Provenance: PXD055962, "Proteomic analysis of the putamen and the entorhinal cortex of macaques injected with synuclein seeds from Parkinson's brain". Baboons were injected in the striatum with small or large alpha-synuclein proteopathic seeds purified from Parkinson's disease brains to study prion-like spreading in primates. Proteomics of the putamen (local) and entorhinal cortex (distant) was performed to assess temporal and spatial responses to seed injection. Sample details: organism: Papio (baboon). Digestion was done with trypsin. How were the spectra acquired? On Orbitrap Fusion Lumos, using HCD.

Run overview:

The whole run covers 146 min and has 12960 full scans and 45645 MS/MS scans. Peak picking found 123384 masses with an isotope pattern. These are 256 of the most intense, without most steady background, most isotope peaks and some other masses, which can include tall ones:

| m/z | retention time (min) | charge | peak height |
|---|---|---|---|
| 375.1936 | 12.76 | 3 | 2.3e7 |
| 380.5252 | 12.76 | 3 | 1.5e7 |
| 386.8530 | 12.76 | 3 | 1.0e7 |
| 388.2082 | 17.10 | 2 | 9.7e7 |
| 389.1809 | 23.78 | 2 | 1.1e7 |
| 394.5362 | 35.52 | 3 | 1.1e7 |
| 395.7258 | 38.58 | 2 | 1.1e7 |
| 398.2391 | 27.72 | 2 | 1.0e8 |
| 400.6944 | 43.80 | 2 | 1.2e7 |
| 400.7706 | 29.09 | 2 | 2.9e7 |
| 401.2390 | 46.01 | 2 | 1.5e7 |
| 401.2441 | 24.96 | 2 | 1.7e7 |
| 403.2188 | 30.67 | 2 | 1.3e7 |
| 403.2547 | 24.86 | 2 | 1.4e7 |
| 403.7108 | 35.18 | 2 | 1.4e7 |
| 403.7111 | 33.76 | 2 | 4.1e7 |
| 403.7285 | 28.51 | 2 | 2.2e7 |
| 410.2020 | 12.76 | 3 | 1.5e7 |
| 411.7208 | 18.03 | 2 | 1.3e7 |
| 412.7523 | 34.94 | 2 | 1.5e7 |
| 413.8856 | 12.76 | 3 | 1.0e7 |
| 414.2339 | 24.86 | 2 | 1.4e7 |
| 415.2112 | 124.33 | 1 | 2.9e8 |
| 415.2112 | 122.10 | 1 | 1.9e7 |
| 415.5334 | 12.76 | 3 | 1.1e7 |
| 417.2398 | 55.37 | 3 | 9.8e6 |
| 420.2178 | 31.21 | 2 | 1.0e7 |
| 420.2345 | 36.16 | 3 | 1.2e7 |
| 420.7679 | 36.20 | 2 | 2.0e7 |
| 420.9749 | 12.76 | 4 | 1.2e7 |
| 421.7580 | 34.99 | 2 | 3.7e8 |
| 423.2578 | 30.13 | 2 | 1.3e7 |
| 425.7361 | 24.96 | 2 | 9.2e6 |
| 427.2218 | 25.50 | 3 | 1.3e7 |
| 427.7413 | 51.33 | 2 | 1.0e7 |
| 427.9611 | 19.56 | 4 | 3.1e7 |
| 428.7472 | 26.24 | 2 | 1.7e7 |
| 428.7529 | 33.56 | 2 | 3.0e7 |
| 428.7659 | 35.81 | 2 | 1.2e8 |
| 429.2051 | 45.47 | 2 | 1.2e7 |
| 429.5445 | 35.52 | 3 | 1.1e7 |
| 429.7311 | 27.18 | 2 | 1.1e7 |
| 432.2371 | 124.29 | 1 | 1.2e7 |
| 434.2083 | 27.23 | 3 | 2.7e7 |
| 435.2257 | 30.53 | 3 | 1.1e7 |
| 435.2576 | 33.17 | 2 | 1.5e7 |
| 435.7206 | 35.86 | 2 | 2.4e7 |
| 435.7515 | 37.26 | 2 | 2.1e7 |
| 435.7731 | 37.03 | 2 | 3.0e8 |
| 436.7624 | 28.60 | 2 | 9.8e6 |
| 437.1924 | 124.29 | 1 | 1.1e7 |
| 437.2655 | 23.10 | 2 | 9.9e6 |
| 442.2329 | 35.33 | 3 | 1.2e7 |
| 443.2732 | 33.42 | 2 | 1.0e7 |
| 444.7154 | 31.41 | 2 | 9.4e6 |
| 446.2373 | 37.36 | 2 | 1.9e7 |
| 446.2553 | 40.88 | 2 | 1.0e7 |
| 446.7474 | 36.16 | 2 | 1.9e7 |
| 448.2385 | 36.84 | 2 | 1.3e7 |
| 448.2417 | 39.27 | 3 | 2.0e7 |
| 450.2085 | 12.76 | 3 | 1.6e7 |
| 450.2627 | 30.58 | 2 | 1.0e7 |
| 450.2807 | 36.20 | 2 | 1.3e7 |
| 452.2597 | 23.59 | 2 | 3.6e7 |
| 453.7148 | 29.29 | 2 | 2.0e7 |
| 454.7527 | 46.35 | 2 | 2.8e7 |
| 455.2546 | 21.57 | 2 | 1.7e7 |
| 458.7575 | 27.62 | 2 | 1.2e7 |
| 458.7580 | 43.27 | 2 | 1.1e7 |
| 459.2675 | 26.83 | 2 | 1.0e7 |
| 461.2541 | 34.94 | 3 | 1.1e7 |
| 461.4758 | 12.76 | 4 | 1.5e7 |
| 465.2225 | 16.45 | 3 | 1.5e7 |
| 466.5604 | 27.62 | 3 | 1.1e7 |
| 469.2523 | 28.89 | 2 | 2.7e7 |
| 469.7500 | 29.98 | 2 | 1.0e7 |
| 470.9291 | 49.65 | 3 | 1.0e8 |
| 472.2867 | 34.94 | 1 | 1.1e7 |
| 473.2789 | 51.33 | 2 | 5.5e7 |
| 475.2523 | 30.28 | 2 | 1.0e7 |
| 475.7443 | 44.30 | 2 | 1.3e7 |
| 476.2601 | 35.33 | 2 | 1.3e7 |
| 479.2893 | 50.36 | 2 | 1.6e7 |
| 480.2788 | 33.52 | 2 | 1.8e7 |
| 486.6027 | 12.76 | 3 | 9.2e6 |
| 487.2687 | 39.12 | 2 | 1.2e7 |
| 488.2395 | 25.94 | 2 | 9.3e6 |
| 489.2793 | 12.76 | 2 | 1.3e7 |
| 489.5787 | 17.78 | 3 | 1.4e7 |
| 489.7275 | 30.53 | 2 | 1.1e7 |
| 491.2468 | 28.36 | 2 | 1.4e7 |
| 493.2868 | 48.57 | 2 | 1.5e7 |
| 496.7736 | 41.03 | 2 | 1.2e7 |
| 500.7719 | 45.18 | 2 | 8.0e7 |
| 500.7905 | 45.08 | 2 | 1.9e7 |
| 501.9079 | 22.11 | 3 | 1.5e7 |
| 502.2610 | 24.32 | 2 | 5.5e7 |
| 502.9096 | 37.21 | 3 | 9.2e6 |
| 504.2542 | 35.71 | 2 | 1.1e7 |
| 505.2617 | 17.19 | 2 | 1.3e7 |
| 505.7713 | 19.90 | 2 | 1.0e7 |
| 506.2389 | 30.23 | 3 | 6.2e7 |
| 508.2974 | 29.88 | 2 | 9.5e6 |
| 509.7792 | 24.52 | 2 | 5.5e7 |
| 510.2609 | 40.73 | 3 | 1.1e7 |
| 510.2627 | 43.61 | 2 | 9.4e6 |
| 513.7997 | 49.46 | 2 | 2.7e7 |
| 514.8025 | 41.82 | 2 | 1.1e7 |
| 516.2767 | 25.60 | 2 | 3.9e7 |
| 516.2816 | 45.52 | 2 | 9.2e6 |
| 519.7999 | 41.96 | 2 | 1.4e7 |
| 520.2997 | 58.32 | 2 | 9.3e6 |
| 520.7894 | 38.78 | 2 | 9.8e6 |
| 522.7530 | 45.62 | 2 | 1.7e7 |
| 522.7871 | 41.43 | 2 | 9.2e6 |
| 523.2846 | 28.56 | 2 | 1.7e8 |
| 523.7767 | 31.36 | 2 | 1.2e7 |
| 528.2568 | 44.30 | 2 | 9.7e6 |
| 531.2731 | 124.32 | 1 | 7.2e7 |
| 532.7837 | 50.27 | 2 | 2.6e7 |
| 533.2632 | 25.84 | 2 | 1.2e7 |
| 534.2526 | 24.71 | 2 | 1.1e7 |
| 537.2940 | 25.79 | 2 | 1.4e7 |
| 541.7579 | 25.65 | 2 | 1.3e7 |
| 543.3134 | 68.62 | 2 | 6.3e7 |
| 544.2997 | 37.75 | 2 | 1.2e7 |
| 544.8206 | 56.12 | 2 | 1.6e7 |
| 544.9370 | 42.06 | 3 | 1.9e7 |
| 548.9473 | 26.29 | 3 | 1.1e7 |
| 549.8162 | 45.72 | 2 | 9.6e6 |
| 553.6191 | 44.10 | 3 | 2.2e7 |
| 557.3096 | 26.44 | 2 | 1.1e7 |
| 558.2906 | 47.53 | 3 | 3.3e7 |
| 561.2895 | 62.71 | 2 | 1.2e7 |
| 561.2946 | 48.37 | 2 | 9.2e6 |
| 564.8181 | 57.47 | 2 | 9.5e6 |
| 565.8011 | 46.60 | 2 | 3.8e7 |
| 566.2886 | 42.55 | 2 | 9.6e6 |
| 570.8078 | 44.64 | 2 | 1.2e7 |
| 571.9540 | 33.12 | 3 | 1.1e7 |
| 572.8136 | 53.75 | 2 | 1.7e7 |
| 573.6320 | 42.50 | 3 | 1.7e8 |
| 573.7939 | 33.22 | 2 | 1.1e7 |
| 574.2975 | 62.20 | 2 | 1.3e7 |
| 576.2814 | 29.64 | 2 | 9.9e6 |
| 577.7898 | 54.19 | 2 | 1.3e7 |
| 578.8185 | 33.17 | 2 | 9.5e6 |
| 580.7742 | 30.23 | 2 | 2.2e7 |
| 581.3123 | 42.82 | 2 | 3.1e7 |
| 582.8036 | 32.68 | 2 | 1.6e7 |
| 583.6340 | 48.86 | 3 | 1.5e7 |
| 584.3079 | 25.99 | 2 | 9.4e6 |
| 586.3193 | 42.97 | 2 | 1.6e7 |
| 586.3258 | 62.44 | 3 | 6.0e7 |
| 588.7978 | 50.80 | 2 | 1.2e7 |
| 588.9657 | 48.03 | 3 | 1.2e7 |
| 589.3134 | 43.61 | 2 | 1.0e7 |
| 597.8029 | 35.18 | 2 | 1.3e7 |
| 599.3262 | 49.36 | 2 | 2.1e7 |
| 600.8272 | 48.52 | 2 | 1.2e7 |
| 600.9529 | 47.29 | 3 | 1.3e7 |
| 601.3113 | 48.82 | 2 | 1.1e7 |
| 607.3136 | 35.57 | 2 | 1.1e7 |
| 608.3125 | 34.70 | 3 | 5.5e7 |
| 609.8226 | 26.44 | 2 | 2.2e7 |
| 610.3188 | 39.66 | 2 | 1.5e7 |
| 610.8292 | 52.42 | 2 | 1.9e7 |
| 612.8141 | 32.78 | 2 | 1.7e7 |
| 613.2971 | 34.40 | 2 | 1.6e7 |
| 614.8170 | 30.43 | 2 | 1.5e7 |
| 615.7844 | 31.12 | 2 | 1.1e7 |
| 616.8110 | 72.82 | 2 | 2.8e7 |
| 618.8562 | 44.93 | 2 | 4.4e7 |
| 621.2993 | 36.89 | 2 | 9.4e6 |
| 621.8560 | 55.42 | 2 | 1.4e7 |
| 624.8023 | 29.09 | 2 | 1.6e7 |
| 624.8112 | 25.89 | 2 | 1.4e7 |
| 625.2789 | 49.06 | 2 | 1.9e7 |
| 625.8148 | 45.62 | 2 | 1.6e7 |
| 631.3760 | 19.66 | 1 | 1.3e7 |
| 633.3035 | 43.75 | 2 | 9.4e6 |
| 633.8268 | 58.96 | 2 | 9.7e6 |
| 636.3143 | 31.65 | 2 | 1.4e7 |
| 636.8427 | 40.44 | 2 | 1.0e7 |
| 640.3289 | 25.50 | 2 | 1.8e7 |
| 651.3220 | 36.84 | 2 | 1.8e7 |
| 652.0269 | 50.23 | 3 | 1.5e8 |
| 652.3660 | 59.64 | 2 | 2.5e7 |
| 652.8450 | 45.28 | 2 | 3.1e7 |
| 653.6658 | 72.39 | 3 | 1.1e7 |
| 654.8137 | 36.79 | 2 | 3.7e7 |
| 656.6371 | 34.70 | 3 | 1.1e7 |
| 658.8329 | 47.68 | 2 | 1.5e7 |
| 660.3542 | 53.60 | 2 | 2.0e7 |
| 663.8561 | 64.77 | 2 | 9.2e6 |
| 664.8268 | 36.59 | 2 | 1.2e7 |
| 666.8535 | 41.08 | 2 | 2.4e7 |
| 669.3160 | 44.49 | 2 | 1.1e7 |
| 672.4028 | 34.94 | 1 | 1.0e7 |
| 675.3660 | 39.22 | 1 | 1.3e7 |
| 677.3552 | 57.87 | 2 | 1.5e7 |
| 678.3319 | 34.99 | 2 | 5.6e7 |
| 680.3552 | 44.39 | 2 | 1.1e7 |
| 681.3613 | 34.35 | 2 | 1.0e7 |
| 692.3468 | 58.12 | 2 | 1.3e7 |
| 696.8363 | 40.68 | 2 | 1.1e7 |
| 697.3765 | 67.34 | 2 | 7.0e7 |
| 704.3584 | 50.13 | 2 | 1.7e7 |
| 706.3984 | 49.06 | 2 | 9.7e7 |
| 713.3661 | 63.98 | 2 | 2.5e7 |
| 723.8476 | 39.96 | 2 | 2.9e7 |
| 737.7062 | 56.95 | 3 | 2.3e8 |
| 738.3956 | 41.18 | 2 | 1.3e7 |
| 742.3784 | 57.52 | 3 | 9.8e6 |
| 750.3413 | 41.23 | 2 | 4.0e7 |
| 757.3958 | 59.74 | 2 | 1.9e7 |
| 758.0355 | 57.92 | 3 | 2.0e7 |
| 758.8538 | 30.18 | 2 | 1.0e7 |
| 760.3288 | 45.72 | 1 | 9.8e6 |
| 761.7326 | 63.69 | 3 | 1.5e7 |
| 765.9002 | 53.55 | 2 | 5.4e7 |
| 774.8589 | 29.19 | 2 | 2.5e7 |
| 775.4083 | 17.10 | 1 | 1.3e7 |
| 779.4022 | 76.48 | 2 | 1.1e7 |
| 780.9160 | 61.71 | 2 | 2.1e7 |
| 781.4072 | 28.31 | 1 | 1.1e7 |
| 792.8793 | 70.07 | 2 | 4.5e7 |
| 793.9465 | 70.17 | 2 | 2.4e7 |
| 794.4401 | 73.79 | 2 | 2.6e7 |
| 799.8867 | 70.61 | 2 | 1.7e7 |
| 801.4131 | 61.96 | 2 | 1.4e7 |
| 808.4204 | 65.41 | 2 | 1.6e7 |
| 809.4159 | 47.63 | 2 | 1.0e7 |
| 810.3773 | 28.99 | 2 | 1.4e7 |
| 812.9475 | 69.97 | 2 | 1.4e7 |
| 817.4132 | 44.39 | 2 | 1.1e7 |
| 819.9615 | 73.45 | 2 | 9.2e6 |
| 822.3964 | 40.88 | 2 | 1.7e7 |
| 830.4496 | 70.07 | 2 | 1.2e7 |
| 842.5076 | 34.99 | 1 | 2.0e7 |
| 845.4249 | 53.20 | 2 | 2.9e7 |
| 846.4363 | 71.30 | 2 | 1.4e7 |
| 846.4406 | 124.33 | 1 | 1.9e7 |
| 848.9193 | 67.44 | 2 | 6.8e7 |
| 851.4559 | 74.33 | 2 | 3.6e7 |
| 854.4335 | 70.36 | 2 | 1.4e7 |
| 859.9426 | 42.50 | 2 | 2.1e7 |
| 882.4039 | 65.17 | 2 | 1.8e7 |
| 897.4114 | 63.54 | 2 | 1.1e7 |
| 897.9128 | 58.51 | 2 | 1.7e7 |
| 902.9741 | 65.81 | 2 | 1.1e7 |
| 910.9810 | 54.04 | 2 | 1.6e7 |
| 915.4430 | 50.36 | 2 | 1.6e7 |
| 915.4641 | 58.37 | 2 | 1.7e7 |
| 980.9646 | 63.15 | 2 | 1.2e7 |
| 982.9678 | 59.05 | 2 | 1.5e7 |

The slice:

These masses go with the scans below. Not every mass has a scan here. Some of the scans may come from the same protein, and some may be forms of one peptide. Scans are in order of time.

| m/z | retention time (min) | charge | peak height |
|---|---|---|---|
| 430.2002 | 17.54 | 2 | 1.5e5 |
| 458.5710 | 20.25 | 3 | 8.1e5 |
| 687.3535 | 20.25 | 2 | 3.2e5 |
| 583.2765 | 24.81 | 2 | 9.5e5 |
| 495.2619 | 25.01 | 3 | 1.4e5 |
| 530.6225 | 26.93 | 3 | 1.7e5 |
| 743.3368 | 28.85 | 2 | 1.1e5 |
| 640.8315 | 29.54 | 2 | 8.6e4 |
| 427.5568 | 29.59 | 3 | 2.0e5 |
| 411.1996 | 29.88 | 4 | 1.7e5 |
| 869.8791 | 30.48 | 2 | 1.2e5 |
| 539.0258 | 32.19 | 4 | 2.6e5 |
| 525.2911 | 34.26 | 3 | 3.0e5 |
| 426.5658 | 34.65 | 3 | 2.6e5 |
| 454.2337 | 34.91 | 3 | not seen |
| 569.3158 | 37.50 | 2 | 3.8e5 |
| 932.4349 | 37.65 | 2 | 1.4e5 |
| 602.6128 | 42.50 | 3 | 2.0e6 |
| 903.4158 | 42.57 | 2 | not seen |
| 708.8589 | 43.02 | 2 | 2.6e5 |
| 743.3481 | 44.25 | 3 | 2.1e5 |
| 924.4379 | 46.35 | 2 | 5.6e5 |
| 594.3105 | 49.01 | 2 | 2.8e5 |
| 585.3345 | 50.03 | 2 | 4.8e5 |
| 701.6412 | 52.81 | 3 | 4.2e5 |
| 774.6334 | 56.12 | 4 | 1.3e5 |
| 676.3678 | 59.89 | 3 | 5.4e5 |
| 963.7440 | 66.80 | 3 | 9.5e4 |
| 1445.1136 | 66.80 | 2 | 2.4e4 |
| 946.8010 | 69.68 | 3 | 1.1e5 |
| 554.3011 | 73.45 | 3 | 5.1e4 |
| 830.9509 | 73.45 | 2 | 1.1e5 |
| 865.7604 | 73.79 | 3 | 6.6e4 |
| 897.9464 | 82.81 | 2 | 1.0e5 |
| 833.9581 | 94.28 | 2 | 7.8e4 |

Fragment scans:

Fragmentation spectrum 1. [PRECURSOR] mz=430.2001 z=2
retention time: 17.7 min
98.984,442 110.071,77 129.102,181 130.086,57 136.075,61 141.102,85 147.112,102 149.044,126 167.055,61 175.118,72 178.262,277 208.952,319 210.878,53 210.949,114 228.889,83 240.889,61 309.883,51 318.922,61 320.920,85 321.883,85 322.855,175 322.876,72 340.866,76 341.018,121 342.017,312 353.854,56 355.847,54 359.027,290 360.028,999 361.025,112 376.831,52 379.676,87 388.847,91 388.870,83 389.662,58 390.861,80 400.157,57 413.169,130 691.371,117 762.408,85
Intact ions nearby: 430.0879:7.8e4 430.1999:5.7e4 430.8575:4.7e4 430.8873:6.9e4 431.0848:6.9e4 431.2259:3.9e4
Fragment annotation:
y1-H2O 129.10
y1 147.11
y6++ 379.68
immonium H 110.07
y1-NH3 130.09
Suggested sequence: TPDFHDK [fairly high, 90%]
From: Cytochrome c oxidase subunit 7B, mitochondrial (A0A096NCT0, Papio anubis)

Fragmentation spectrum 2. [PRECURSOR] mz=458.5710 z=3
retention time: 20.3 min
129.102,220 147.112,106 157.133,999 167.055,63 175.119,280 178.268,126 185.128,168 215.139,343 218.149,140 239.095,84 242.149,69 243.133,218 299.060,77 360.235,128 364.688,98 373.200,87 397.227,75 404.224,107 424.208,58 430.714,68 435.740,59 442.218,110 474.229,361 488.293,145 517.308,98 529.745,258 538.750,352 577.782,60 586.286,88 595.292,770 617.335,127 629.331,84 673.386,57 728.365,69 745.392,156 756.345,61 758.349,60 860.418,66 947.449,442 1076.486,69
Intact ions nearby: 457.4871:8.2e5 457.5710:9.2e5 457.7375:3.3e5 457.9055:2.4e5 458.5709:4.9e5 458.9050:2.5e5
Fragment annotation:
a2 157.13
y10++ 595.29
y8 947.45
y8++ 474.23
y9++ 538.75
int LE-CO 215.14
y9-H2O++ 529.75
y1-H2O 129.10
int LE 243.13
b2 185.13
y6 745.39
y4 488.29
y3 360.24
y5 617.34
y1 147.11
y6-NH3++ 364.69
y10-H2O++ 586.29
y6++ 373.20
y6-NH3 728.37
y9 1076.49
y7++ 430.71
y7 860.42
Suggested sequence: AILESDQEQGRK [high, 99%]
From: Secernin 1 (A0A096MSI2, Papio anubis)

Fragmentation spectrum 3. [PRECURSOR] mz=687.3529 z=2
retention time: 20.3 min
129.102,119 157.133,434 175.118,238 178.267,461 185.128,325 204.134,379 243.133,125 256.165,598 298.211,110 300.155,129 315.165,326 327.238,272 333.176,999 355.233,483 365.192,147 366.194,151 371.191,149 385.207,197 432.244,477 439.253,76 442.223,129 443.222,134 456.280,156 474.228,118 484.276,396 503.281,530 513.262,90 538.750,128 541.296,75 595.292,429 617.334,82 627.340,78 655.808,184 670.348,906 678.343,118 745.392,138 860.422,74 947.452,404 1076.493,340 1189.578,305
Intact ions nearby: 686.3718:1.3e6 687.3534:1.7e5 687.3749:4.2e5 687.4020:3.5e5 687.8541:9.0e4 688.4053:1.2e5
The same neutral mass as scan 2, in a different charge state and at about the same time. The peaks in common include that scan's y5, y6, y7, y8, y8++, y9, y9++ and y10++.
Fragment annotation:
a2 157.13
y10++ 595.29
y8 947.45
y9 1076.49
b2 185.13
y10 1189.58
y6 745.39
y9++ 538.75
y1-H2O 129.10
y8++ 474.23
precursor-H2O++ 678.34
b3 298.21
y5 617.33
y7 860.42
Suggested sequence: AILESDQEQGRK [high, 99%]
From: Secernin 1 (A0A096MSI2, Papio anubis)

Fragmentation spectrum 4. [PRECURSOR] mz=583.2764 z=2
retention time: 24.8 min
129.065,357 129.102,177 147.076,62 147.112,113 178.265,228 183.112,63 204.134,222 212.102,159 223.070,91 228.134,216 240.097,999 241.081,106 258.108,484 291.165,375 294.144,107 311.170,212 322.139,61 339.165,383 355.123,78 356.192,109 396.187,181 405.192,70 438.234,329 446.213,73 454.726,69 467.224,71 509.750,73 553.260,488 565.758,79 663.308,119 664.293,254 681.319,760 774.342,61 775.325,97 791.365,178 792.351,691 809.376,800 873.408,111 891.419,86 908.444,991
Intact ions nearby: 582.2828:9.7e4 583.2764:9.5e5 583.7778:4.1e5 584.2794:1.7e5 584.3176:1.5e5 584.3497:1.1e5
Fragment annotation:
b2-H2O 240.10
y8 908.44
y7 809.38
y6 681.32
y7-NH3 792.35
y5 553.26
b2 258.11
b3-H2O 339.17
y3 291.17
y4 438.23
y6-NH3 664.29
y2 204.13
int QV 228.13
y7-H2O++ 396.19
y7-H2O 791.37
y1-H2O 129.10
y6-H2O 663.31
y1 147.11
int QVQ 356.19
b2-NH3 241.08
y8-NH3 891.42
y9-H2O++ 509.75
y8-NH3++ 446.21
b4-H2O 467.22
y7++ 405.19
y8++ 454.73
Suggested sequence: EQVQQDFSGK [high, 99%]
From: Ankyrin 2 (ANK2, A0A2I3MZ30, Papio anubis)

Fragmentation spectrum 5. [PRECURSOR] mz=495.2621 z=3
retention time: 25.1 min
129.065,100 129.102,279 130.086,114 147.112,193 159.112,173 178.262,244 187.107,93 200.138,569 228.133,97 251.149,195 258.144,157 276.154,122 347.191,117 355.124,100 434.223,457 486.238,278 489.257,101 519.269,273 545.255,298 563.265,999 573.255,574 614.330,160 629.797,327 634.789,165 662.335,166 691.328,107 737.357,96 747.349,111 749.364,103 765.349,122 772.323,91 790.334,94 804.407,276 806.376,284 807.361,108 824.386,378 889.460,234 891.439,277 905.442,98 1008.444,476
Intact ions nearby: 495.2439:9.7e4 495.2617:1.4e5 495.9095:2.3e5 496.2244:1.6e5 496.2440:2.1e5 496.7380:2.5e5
Fragment annotation:
y1-H2O 129.10
y1 147.11
y10++ 614.33
y2-NH3 258.14
y1-NH3 130.09
precursor-H2O+++ 489.26
Suggested sequence: QQPDKELEIQQK [low, 60%]
From: Isoleucine--tRNA ligase, mitochondrial (IARS2, A0A096NAX3, Papio anubis), if the peptide is right
Probable co-eluting peptide: NIIHGSDSVESAEK (3+, m/z 495.91): b2 228.13, y2 276.15, y3 347.19, y4 434.22, y5 563.27, y6 662.34, b7 737.36, y7 749.36, b8 824.39, y10 1008.44

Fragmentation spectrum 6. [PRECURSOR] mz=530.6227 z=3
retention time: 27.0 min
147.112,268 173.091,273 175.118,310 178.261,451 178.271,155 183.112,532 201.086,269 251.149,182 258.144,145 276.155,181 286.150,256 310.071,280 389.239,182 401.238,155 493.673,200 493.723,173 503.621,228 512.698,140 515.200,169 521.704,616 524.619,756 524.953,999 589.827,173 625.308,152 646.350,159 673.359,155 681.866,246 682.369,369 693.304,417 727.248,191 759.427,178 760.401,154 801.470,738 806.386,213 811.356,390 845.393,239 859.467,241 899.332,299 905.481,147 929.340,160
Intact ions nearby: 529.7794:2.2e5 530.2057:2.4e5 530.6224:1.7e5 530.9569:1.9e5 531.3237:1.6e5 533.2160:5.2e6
Fragment annotation:
precursor-H2O+++ iso1 524.95
precursor-H2O+++ 524.62
y7 801.47
y12++ iso1 682.37
y1 147.11
y12++ 681.87
y3 389.24
y2 276.16
y11++ 646.35
y12-NH3++ 673.36
y7++ 401.24
y2-H2O 258.14
Suggested sequence: QVANM(ox)TKPTTIIEK [fairly high, 90%]
From: Fatty acid binding protein 3 (FABP3, A0A096N101, Papio anubis)

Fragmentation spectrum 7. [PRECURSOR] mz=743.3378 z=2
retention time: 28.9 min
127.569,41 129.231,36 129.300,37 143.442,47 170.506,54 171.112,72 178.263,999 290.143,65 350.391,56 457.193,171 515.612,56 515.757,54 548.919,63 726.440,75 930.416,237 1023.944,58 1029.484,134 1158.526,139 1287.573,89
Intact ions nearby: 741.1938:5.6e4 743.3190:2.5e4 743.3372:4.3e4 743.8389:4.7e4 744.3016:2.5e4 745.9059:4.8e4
Fragment annotation:
y8 930.42
b4 457.19
y10 1158.53
y9 1029.48
y11 1287.57
a2 171.11
y2 290.14
Suggested sequence: TPEEVSTPPEEDR [fairly high, 90%]
From: Ankyrin 2 (ANK2, A0A2I3MZ30, Papio anubis)

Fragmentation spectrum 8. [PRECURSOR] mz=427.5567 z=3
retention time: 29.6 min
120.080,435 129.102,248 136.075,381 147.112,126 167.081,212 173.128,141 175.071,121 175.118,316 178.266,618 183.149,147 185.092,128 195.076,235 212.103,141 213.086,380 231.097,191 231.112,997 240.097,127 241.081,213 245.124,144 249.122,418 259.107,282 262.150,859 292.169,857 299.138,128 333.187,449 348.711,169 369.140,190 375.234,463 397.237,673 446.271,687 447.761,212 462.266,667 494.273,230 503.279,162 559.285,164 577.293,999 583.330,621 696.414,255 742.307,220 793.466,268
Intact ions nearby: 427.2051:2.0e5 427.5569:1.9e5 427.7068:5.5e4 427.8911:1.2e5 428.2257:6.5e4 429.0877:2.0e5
Fragment annotation:
y2 262.15
y5++ 292.17
y4 446.27
y7++ 397.24
y5 583.33
y3 333.19
y1 175.12
y7 793.47
y6 696.41
b2-H2O 241.08
y8++ 447.76
a2 231.10
b3-H2O 369.14
y6++ 348.71
y9-NH3++ 503.28
y2-NH3 245.12
Suggested sequence: EEQTPLHIASR [high, 99%]
From: Ankyrin 2 (ANK2, A0A2I3MZ30, Papio anubis)

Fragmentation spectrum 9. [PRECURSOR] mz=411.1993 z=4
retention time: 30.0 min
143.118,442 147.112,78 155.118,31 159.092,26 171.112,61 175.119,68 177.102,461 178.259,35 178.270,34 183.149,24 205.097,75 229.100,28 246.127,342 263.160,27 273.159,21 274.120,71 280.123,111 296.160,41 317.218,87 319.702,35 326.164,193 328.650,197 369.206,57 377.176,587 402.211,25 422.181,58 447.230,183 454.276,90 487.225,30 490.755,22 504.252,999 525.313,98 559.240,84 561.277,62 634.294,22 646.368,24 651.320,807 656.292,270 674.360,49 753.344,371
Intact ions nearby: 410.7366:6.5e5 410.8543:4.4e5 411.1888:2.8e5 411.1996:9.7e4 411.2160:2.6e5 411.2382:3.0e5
Fragment annotation: -
Suggested sequence: unknown

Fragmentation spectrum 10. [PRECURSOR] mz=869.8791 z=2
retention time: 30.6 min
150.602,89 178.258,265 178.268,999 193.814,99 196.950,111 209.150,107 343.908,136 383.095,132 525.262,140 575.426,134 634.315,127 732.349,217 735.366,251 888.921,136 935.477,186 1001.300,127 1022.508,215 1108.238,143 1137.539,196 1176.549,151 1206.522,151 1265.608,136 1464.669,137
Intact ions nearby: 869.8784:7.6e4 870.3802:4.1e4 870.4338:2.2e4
Fragment annotation:
y6 735.37
y13++ 732.35
y9 1022.51
y10 1137.54
y8 935.48
y11 1265.61
y5 634.32
Suggested sequence: DC(cam)PTQDSSITTQTER [high, 99%]
From: Ankyrin 2 (ANK2, A0A2I3MZ30, Papio anubis)

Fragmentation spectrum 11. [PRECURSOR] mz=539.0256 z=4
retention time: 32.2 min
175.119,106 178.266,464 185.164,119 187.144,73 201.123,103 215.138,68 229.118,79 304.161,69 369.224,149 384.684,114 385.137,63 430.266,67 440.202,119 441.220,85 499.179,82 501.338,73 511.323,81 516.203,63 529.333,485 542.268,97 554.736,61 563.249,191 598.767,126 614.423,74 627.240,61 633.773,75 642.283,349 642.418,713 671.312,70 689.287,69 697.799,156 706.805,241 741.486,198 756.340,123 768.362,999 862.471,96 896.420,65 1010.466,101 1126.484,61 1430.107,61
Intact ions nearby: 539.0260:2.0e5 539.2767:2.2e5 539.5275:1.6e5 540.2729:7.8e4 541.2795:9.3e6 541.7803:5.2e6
Fragment annotation:
y6 768.36
b6 642.42
b5 529.33
y11++ 642.28
y12++ 706.81
b7 741.49
y9++ 563.25
y12-H2O++ 697.80
y10++ 598.77
y13++ 756.34
y7-NH3++ 440.20
y6++ 384.68
y1 175.12
int SL 201.12
y8 1010.47
y4 542.27
y3 441.22
b5-H2O 511.32
int VE 229.12
y11-NH3++ 633.77
a6 614.42
a5 501.34
y5 671.31
y2 304.16
b4 430.27
y7 896.42
y9-NH3++ 554.74
Suggested sequence: KTSLVIVESADNQPETHER [high, 99%]
From: Ankyrin 2 (ANK2, A0A2I3MZ30, Papio anubis)

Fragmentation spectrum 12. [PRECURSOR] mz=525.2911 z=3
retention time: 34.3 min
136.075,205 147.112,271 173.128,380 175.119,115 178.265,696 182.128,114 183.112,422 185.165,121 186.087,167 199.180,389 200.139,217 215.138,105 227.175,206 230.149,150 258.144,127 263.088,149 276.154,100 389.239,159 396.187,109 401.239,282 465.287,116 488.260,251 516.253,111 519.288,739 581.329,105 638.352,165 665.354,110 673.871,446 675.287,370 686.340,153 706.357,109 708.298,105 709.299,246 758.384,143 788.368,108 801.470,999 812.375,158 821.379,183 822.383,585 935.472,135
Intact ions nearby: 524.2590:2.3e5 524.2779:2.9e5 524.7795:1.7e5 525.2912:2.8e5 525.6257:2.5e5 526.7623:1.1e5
Relative to scan 6, the neutral mass is about 15.99 Da lighter. Recurring here: that scan's y1, y2, y3, y7 and y7++. Shifted by that mass, divided by the ion's charge: scan 6's y11++ to 638.35, y12++ to 673.87.
Fragment annotation:
y7 801.47
precursor-H2O+++ 519.29
y12++ 673.87
int II-CO 199.18
y7++ 401.24
y1 147.11
a2 200.14
int II 227.18
int AN 186.09
y11++ 638.35
y3 389.24
int TK 230.15
y2-H2O 258.14
y8++ 465.29
y12-NH3++ 665.35
b4-NH3 396.19
int TI 215.14
y10++ 581.33
y2 276.15
Suggested sequence: QVANMTKPTTIIEK [high, 99%]
From: Fatty acid binding protein 3 (FABP3, A0A096N101, Papio anubis)

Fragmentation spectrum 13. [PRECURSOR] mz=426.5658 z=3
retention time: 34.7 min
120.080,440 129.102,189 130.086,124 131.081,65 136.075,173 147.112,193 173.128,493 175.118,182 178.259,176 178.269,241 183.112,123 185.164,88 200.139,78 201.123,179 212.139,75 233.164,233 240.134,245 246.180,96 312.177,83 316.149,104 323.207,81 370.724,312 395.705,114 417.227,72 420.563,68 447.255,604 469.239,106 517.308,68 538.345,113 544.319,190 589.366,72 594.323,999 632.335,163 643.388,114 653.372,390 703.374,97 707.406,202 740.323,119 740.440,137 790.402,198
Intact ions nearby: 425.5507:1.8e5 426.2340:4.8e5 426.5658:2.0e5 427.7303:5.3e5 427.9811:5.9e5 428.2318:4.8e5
Fragment annotation:
int VLFS 447.26
immonium F 120.08
y7 790.40
y1 147.11
y1-H2O 129.10
y5 632.34
y1-NH3 130.09
y7++ 395.71
y8++ 469.24
y6 703.37
y2 246.18
b3-H2O 323.21
a2 200.14
y4 517.31
precursor-H2O+++ 420.56
Suggested sequence: QVLFSADDRVK [high, 99%]
From: Fructose-bisphosphate aldolase (ALDOC, A0A096P398, Papio anubis)

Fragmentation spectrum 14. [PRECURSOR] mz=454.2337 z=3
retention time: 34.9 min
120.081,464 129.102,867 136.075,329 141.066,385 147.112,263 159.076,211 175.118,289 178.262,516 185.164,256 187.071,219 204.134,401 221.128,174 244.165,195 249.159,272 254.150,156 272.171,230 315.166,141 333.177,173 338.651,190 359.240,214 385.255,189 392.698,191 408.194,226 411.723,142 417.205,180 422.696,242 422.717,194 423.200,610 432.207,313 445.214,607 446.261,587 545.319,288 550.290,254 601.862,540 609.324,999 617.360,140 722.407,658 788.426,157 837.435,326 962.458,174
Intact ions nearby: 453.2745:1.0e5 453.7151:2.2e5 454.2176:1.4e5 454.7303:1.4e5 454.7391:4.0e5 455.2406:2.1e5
Fragment annotation: -
Suggested sequence: unidentified

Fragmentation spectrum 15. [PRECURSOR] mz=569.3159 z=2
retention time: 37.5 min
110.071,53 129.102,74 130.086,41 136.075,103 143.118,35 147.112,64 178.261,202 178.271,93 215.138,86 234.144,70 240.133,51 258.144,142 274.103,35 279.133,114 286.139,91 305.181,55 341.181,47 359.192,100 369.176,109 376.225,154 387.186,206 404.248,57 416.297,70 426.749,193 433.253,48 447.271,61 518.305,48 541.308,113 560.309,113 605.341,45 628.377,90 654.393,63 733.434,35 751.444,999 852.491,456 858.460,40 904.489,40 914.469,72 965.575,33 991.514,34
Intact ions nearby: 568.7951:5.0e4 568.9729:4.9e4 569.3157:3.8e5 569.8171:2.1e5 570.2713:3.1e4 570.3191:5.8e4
Fragment annotation:
y7 751.44
y8 852.49
b4 387.19
y8++ 426.75
y7++ 376.23
a3 258.14
precursor-H2O++ 560.31
y5 541.31
b4-H2O 369.18
a4 359.19
b3 286.14
int IT 215.14
y1-H2O 129.10
y2 234.14
y1 147.11
y6 654.39
int PLHV 447.27
y4 404.25
y3 305.18
immonium H 110.07
int PLHVA 518.31
int PLHVAS 605.34
y1-NH3 130.09
b9 904.49
y7-H2O 733.43
b10 991.51
y9 965.58
Suggested sequence: N(deam)GITPLHVASK [high, 98%]
From: Ankyrin 2 (ANK2, A0A2I3MZ30, Papio anubis)

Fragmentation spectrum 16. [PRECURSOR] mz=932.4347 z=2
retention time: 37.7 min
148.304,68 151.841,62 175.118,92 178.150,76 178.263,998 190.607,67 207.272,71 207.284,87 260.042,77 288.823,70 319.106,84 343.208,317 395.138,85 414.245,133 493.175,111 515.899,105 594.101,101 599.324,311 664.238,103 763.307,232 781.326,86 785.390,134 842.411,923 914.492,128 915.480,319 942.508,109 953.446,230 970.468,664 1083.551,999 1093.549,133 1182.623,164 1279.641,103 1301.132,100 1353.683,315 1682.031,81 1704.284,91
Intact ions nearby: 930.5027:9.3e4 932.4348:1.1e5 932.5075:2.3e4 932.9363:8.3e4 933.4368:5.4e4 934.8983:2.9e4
Fragment annotation:
y11 1083.55
y9 842.41
y10 970.47
y3 343.21
y14 1353.68
y6 599.32
b7-H2O 763.31
y10-NH3 953.45
y12 1182.62
y8 785.39
y4 414.25
b4-H2O 493.18
b6-H2O 664.24
y13-NH3 1279.64
y1 175.12
int M(ox)GN 319.11
Suggested sequence: EAYM(ox)GNVLQGGEGQAPAR [high, 99%]
From: Acetyl-CoA acetyltransferase, mitochondrial (ACAT1, A0A096MZB0, Papio anubis)

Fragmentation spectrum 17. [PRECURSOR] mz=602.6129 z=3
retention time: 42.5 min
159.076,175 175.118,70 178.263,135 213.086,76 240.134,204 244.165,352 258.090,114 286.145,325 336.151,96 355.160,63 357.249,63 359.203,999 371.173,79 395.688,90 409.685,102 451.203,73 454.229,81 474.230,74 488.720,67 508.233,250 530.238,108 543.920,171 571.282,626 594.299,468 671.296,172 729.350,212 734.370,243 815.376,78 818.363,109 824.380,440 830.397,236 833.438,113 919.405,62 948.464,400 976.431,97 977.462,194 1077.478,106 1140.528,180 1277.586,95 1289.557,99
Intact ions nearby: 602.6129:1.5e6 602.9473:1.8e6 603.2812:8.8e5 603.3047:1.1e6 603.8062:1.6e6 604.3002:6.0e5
Fragment annotation:
y3 359.20
y5 571.28
y14++ 824.38
y5++ 286.15
int PC(cam)IH 508.23
y8 830.40
y7 729.35
y9 977.46
y10 1140.53
b2 159.08
int PC(cam)IHY 671.30
int PC(cam) 258.09
int PC(cam)IHYF 818.36
b9-H2O++ 530.24
b9 1077.48
b8 976.43
y11 1277.59
int PC(cam)I 371.17
y14-H2O++ 815.38
int PD 213.09
y4 474.23
y1 175.12
b8++ 488.72
Suggested sequence: SAPC(cam)IHYFTGTPDPSR [high, 99%]
From: Secernin 1 (A0A096MSI2, Papio anubis)

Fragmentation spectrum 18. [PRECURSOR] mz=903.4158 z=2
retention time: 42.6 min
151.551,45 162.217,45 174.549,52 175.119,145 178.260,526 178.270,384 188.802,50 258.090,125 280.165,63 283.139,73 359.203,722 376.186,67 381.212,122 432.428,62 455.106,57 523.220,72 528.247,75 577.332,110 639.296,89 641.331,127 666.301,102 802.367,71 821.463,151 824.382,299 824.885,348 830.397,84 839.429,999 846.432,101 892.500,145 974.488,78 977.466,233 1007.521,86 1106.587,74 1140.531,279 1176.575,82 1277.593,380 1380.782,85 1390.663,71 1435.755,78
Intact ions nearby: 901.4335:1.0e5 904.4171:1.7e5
Same neutral mass as scan 17, at another charge and at about the same time. Recurring here: scan 17's y1, y3, y8, y9, y10, y11 and y14++.
Fragment annotation:
y3 359.20
y11 1277.59
y14++ iso1 824.89
y14++ 824.38
y10 1140.53
y9 977.47
y1 175.12
b6 666.30
y11++ 639.30
y8 830.40
y12 1390.66
Suggested sequence: SAPC(cam)IHYFTGTPDPSR [high, 99%]
From: Secernin 1 (A0A096MSI2, Papio anubis)

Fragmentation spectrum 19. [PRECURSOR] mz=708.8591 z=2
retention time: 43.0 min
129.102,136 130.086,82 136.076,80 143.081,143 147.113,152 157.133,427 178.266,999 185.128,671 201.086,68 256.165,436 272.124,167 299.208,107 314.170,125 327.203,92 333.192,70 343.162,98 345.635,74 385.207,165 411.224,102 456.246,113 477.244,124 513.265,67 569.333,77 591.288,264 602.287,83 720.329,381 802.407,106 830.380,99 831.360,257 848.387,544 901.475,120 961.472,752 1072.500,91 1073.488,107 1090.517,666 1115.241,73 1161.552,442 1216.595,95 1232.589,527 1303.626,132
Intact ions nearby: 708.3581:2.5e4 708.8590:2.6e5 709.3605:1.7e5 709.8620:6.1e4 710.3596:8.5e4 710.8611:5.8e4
Fragment annotation:
y8 961.47
b2 185.13
y9 1090.52
y7 848.39
y11 1232.59
y10 1161.55
b3 256.17
a2 157.13
y6 720.33
y5 591.29
y7-NH3 831.36
int AAE 272.12
int AAEL 385.21
y1 147.11
int AA 143.08
y1-H2O 129.10
y12 1303.63
int AEL 314.17
y4 477.24
b5 456.25
a4 299.21
y9-NH3 1073.49
y7-H2O 830.38
int AAAE 343.16
b4 327.20
y9-H2O 1072.50
y1-NH3 130.09
b6 569.33
y2 333.19
int AE 201.09
Suggested sequence: LAAAELQENGSWK [high, 99%]
From: Glucose 1,6-bisphosphate synthase (PGM2L1, A0A096MUB3, Papio anubis)

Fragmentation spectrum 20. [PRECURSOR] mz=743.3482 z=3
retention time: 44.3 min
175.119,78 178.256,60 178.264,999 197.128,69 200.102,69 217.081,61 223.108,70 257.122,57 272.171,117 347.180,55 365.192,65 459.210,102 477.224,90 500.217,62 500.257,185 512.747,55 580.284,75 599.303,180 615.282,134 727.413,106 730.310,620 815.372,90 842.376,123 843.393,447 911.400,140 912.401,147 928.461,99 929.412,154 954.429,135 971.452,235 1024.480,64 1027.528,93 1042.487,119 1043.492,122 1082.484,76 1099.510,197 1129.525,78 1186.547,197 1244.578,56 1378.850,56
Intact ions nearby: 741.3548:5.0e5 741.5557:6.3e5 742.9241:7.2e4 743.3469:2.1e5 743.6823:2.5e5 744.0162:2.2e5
Fragment annotation:
y6 730.31
y7 843.39
y8 971.45
b11 1186.55
y10 1099.51
y4 500.26
b8 929.41
b8-H2O iso1 912.40
b8-H2O 911.40
y8-NH3 954.43
y5 615.28
b7 842.38
b9 iso1 1043.49
b9 1042.49
y2 272.17
y8-H2O++ 477.22
y1 175.12
b10 1129.53
y10-NH3 1082.48
b5 580.28
int AQ 200.10
b3 365.19
b9-H2O 1024.48
int GAQ 257.12
b3-H2O 347.18
b9-H2O++ 512.75
Suggested sequence: NLHQSN(deam)FSLSGAQIDDNNPR [fairly high, 95%]
From: Dihydropyrimidinase-related protein 1 (CRMP1, A0A2I3MUP5, Papio anubis)

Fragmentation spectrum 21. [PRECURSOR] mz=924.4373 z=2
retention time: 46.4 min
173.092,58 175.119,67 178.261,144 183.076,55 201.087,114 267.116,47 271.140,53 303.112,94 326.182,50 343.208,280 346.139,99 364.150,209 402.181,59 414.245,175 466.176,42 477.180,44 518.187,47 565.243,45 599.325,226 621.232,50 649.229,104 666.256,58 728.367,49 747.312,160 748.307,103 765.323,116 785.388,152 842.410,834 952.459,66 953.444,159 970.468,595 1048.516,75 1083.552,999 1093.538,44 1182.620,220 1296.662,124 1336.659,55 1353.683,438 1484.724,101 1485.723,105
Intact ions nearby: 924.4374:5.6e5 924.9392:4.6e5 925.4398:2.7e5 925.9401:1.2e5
Compared with scan 16, the neutral mass is about 15.99 Da lighter. The peaks in common include scan 16's y4, y6, y8, y9, y10, y11, y12 and y14.
Fragment annotation:
y11 1083.55
y9 842.41
y10 970.47
y14 1353.68
y3 343.21
y6 599.33
y12 1182.62
b3 364.15
y4 414.25
b7-H2O 747.31
y10-NH3 953.44
y8 785.39
y13 1296.66
b7 765.32
b2 201.09
y15 iso1 1485.72
b6-NH3 649.23
y15 1484.72
b3-H2O 346.14
int MGN 303.11
y1 175.12
y10-H2O 952.46
int MGNV 402.18
b6 666.26
a2 173.09
b2-H2O 183.08
y14-NH3 1336.66
int GNV 271.14
y3-NH3 326.18
y7 728.37
b4-H2O 477.18
int YMGN 466.18
Suggested sequence: EAYMGNVLQGGEGQAPAR [high, 99%]
From: Acetyl-CoA acetyltransferase, mitochondrial (ACAT1, A0A096MZB0, Papio anubis)

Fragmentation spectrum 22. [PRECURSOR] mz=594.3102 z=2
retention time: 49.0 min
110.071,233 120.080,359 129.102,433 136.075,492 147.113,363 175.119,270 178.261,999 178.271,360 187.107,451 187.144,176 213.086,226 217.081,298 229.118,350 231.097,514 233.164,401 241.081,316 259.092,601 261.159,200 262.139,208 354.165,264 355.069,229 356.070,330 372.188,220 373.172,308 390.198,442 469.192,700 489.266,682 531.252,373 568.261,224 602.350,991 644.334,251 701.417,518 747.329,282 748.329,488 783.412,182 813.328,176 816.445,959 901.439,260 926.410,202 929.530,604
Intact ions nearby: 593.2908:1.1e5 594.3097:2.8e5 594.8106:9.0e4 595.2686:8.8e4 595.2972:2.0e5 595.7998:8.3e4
Fragment annotation:
y5 602.35
y7 816.45
b4-H2O 469.19
y4 489.27
y8 929.53
b2 259.09
y6 701.42
a2 231.10
y3 390.20
y1-H2O 129.10
y1 147.11
int LD 229.12
b2-H2O 241.08
y3-NH3 373.17
b3-H2O 354.17
b5-H2O 568.26
y3-H2O 372.19
y2 262.14
Suggested sequence: EELDVLVQDK [high, 99%]
From: Dihydropyrimidinase-related protein 1 (CRMP1, A0A2I3MUP5, Papio anubis)

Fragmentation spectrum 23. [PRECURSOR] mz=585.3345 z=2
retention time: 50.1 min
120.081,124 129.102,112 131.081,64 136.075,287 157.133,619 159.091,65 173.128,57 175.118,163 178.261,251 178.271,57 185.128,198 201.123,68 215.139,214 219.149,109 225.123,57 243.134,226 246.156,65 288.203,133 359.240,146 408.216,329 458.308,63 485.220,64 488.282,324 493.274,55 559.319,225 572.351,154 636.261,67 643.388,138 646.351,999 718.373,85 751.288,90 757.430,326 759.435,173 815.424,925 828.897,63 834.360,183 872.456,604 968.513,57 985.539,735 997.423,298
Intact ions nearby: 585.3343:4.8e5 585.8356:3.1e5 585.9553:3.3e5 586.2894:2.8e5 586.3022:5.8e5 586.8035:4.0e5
Fragment annotation:
y9 985.54
a2 157.13
y8 872.46
y7 757.43
b2 185.13
y1 175.12
y5 572.35
y3 359.24
y6 643.39
y2 246.16
y4 458.31
y9-NH3 968.51
y9++ 493.27
Suggested sequence: AILDNANVLAR [high, 99%]
From: Fructose-bisphosphate aldolase (ALDOC, A0A096P398, Papio anubis)

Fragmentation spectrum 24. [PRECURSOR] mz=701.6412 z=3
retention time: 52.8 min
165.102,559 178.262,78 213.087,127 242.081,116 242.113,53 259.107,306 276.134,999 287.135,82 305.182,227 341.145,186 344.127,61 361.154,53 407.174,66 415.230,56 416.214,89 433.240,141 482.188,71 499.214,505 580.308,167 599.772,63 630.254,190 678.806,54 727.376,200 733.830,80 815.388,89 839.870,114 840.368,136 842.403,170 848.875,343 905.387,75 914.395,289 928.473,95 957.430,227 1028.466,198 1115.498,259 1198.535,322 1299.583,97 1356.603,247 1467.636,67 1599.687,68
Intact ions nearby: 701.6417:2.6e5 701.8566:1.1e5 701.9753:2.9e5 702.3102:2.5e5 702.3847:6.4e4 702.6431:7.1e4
Fragment annotation:
b13-H2O++ 733.83
b13-NH3 1467.64
Suggested sequence: LPETHGC(cam)GVQEEFAEEN(deam)R [very low, 35%] / LPETHGC(cam)GVQ(deam)EEFAEENR [very low, 20%] / SEPLSFEEGLSSSC(cam)ELGM(ox)K [very low, 10%]
From: Nesprin-2 (SYNE2, A0A2I3MKZ5, Papio anubis), if the peptide is right

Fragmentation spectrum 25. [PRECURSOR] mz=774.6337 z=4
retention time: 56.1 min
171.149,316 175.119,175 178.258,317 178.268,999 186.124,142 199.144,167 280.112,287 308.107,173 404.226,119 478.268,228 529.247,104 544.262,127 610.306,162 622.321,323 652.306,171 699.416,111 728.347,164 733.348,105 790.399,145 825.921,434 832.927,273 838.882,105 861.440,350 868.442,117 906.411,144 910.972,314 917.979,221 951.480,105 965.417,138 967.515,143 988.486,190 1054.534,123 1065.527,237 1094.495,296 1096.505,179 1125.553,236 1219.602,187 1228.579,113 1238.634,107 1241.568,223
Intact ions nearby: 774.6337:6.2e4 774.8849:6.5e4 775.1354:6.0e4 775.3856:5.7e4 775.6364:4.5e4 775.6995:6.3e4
Fragment annotation: -
Suggested sequence: none found

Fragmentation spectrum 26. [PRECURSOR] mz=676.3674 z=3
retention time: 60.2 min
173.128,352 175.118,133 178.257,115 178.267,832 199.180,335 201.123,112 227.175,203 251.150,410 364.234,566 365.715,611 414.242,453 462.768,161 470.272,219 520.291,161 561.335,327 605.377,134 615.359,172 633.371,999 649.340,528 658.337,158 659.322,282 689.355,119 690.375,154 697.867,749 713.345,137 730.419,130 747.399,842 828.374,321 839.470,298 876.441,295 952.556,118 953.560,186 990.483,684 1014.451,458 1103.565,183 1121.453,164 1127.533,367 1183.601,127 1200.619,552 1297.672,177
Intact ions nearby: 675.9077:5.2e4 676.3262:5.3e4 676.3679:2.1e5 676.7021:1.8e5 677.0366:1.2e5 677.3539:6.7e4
Fragment annotation:
b6 633.37
y7 747.40
y13++ 697.87
y9 990.48
b7++ 365.72
b3 364.23
y11 1200.62
y12++ 649.34
b8++ 414.24
b2 251.15
int SL-CO 173.13
y5 561.34
y8 876.44
y10 1103.57
y12 1297.67
b6-H2O 615.36
b9++ 462.77
y6 690.38
a6 605.38
y1 175.12
b7 730.42
y11-NH3 1183.60
y13-NH3++ 689.36
int SL 201.12
Suggested sequence: LHLPTAPPPLNEGESLVSR [high, 99%]
From: Ankyrin 2 (ANK2, A0A2I3MZ30, Papio anubis)
Probable co-eluting peptide: LIIWDSYTTNK (2+, m/z 677.35): b2 227.18, y6 713.35, y7 828.37, y8 1014.45, y9 1127.53

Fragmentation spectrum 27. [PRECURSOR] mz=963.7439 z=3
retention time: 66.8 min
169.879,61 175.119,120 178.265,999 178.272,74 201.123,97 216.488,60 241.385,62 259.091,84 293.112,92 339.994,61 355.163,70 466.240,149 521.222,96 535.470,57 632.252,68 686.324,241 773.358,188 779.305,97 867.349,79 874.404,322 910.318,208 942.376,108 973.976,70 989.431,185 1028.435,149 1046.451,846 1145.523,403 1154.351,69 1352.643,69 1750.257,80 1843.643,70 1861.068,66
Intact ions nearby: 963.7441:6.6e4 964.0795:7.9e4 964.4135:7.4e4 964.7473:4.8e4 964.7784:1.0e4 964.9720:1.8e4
Fragment annotation:
y9 1046.45
y10 1145.52
y7 874.40
y5 686.32
y6 773.36
y8 989.43
y3 466.24
y9-H2O 1028.44
y1 175.12
b7 942.38
b6 779.31
a2 201.12
b4 521.22
int YE 293.11
int EE 259.09
b5-H2O 632.25
Suggested sequence: EVYEEEYGSSLEDDVVGDTSGYYQR [fairly high, 90%]
From: Annexin (ANXA5, A0A096NA81, Papio anubis)

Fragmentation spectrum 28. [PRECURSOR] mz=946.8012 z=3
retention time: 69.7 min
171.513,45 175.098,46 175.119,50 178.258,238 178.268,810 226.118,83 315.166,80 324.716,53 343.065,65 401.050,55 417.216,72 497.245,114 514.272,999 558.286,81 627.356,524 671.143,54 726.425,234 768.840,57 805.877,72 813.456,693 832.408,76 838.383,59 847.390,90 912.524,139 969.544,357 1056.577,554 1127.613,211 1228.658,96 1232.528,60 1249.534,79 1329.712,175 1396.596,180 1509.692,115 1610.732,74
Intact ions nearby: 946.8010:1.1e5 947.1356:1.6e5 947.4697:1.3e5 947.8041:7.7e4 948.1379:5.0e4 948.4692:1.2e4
Fragment annotation:
y4 514.27
y7 813.46
y10 1056.58
y5 627.36
y9 969.54
y6 726.43
y11 1127.61
b13 1396.60
y13 1329.71
y8 912.52
b14 1509.69
y4-NH3 497.25
y12 1228.66
b16-H2O++ 847.39
b2-H2O 226.12
b6 558.29
b3 315.17
b12 1249.53
b15 1610.73
b15++ 805.88
y3 417.22
y1 175.12
Suggested sequence: DKASGVC(cam)IDSESFLTTASGVSVLPQNR [high, 99%]
From: Secernin 1 (A0A096MSI2, Papio anubis)

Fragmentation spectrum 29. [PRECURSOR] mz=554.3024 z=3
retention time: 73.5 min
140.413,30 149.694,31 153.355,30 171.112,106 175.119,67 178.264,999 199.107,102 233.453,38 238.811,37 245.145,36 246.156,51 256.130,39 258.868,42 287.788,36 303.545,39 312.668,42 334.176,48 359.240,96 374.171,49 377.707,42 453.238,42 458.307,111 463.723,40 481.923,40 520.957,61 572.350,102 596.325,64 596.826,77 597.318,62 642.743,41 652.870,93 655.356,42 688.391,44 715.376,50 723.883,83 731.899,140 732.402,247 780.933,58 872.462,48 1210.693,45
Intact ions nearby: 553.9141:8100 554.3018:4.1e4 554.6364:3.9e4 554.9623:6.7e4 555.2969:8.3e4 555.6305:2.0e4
Compared with scan 23, this peptide measures about 491.23 Da heavier. Recurring here: that scan's y1, y2, y3, y4 and y5.
Fragment annotation:
y14++ iso1 732.40
y14++ 731.90
y4 458.31
a2 171.11
b2 199.11
y5 572.35
y3 359.24
y12++ 652.87
y11++ iso1 596.83
y1 175.12
y11++ 596.33
y2 246.16
y13++ 688.39
int PSA 256.13
Suggested sequence: TPSALAILDNANVLAR with a sodium ion in place of a proton (+21.982 Da) (unlocalised) [fairly high, 90%]
From: Fructose-bisphosphate aldolase (ALDOC, A0A096P398, Papio anubis)

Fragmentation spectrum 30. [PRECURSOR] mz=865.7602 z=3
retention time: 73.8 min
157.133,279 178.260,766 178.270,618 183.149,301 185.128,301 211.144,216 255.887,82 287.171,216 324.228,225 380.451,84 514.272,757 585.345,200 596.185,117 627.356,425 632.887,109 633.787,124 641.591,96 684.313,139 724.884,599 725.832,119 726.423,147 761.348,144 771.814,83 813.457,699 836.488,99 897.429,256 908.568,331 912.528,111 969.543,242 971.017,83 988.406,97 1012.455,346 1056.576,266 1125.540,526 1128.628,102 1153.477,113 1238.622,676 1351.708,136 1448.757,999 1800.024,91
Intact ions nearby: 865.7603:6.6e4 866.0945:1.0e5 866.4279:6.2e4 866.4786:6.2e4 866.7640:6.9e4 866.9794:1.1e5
Relative to scan 28, this peptide measures about 243.12 Da lighter. Recurring here: that scan's y4, y5, y6, y7, y8, y9 and y10. Moved by the same mass: that scan's b13 to 1153.48 (b11 here).
Fragment annotation:
y4 514.27
y7 813.46
y5 627.36
y10 1056.58
y9 969.54
y6 726.42
b11 1153.48
y8 912.53
b10-H2O 988.41
Suggested sequence: ASGVC(cam)IDSESFLTTASGVSVLPQNR [fairly high, 90%]
From: Secernin 1 (A0A096MSI2, Papio anubis)
Probable co-eluting peptide: AIVPILLDANVSTYDK (2+, m/z 866.48): b2 185.13, y8 897.43, y9 1012.46, y10 1125.54, y11 1238.62, y12 1351.71, y13 1448.76

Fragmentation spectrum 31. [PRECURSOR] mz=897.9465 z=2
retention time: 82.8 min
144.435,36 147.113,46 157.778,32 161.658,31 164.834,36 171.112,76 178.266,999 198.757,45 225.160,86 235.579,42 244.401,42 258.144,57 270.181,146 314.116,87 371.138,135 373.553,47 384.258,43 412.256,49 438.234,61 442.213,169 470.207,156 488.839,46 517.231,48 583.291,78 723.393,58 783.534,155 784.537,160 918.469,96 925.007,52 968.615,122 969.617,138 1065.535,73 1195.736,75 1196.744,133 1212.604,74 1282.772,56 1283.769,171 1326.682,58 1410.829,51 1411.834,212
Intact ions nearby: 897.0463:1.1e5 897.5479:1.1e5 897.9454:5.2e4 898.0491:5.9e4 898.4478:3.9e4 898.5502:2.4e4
Fragment annotation:
a5 442.21
b5 470.21
int GVI 270.18
b4 371.14
y7 918.47
b3 314.12
b6 583.29
y9 1212.60
y8 1065.54
y3 438.23
y2-NH3 258.14
y1 147.11
Suggested sequence: C(pyrocam)IGGVIFFHETLYQK [medium, 70%]
From: Fructose-bisphosphate aldolase (ALDOC, A0A096P398, Papio anubis), if the peptide is right

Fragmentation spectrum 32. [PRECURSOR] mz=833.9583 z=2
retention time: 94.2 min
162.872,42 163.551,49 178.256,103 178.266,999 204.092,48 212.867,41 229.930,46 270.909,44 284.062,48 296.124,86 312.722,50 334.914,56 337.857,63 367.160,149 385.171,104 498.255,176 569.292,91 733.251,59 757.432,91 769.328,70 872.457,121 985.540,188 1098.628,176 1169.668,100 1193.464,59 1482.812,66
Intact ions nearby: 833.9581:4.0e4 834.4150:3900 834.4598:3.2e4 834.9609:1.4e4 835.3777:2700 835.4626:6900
Fragment annotation:
y9 985.54
y10 1098.63
b5 498.26
b4-H2O 367.16
y8 872.46
b4 385.17
y11 1169.67
b6 569.29
y7 757.43
b3-H2O 296.12
Suggested sequence: (fo)-TPSALAILDNANVLAR [low, 40%]
From: Fructose-bisphosphate aldolase (ALDOC, A0A096P398, Papio anubis), if the peptide is right

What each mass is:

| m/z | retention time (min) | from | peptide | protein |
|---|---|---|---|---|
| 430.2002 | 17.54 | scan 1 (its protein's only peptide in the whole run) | TPDFHDK | Cytochrome c oxidase subunit 7B, mitochondrial (A0A096NCT0) (rests on one peptide) |
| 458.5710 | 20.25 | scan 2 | AILESDQEQGRK | Secernin 1 (A0A096MSI2) |
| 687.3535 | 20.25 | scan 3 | AILESDQEQGRK | Secernin 1 (A0A096MSI2) |
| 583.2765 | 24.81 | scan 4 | EQVQQDFSGK | ANK2 |
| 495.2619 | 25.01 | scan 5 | QQPDKELEIQQK (uncertain) | IARS2, if the peptide is right |
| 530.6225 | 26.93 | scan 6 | QVANM(ox)TKPTTIIEK | FABP3 |
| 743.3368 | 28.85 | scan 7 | TPEEVSTPPEEDR | ANK2 |
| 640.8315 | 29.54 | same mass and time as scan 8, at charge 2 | EEQTPLHIASR | ANK2 |
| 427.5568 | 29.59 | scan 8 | EEQTPLHIASR | ANK2 |
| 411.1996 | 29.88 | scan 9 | not assigned | - |
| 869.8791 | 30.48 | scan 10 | DC(cam)PTQDSSITTQTER | ANK2 |
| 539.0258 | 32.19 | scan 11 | KTSLVIVESADNQPETHER | ANK2 |
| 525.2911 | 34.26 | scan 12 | QVANMTKPTTIIEK | FABP3 |
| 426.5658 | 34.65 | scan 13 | QVLFSADDRVK | ALDOC |
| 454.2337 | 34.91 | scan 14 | not assigned | - |
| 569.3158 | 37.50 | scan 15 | N(deam)GITPLHVASK | ANK2 |
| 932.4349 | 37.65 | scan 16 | EAYM(ox)GNVLQGGEGQAPAR | ACAT1 |
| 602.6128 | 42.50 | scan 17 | SAPC(cam)IHYFTGTPDPSR | Secernin 1 (A0A096MSI2) |
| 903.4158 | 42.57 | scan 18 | SAPC(cam)IHYFTGTPDPSR | Secernin 1 (A0A096MSI2) |
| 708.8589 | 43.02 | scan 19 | LAAAELQENGSWK | PGM2L1 |
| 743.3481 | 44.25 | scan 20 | NLHQSN(deam)FSLSGAQIDDNNPR | CRMP1 |
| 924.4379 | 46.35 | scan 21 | EAYMGNVLQGGEGQAPAR | ACAT1 |
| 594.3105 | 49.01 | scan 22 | EELDVLVQDK | CRMP1 |
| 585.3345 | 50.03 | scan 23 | AILDNANVLAR | ALDOC |
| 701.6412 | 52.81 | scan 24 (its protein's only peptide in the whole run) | LPETHGC(cam)GVQEEFAEEN(deam)R (only a guess) | SYNE2, if the peptide is right (rests on one peptide) |
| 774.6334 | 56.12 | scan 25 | not assigned | - |
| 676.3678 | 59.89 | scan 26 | LHLPTAPPPLNEGESLVSR | ANK2 |
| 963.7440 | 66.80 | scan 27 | EVYEEEYGSSLEDDVVGDTSGYYQR | ANXA5 |
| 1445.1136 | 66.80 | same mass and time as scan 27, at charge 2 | EVYEEEYGSSLEDDVVGDTSGYYQR | ANXA5 |
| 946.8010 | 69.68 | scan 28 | DKASGVC(cam)IDSESFLTTASGVSVLPQNR | Secernin 1 (A0A096MSI2) |
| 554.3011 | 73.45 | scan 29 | TPSALAILDNANVLAR and a sodium ion in place of a proton (+21.982 Da), position not fixed by the fragments | ALDOC |
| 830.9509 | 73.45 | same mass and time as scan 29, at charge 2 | TPSALAILDNANVLAR, carrying a sodium ion in place of a proton (+21.982 Da) at an undetermined site | ALDOC |
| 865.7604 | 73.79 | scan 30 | ASGVC(cam)IDSESFLTTASGVSVLPQNR | Secernin 1 (A0A096MSI2) |
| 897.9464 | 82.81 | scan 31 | C(pyrocam)IGGVIFFHETLYQK (uncertain) | ALDOC, if the peptide is right |
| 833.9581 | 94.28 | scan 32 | (fo)-TPSALAILDNANVLAR (only a guess) | ALDOC, if the peptide is right |

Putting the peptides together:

- Scans 2, 3, 17, 18, 28 and 30: 4 peptides of Secernin 1 (A0A096MSI2, Papio anubis). These scans cover residues 326-368 and 422-433 of its 480 residues.
- Scans 4, 7, 8, 10, 11, 15 and 26: 7 peptides of Ankyrin 2 (ANK2, A0A2I3MZ30, Papio anubis). These scans cover residues 280-290, 511-521, 1071-1089, 2897-2911, 3755-3764, 3805-3817 and 3851-3869 of its 4144 residues.
- Scans 13, 23 and 29: 3 peptides of Fructose-bisphosphate aldolase (ALDOC, A0A096P398, Papio anubis). These scans cover residues 61-71 and 158-173 of its 364 residues. Scans 31 and 32 may belong here too.
- Scans 20 and 22: 2 peptides of Dihydropyrimidinase-related protein 1 (CRMP1, A0A2I3MUP5, Papio anubis). These scans cover residues 264-273 and 647-666 of its 686 residues.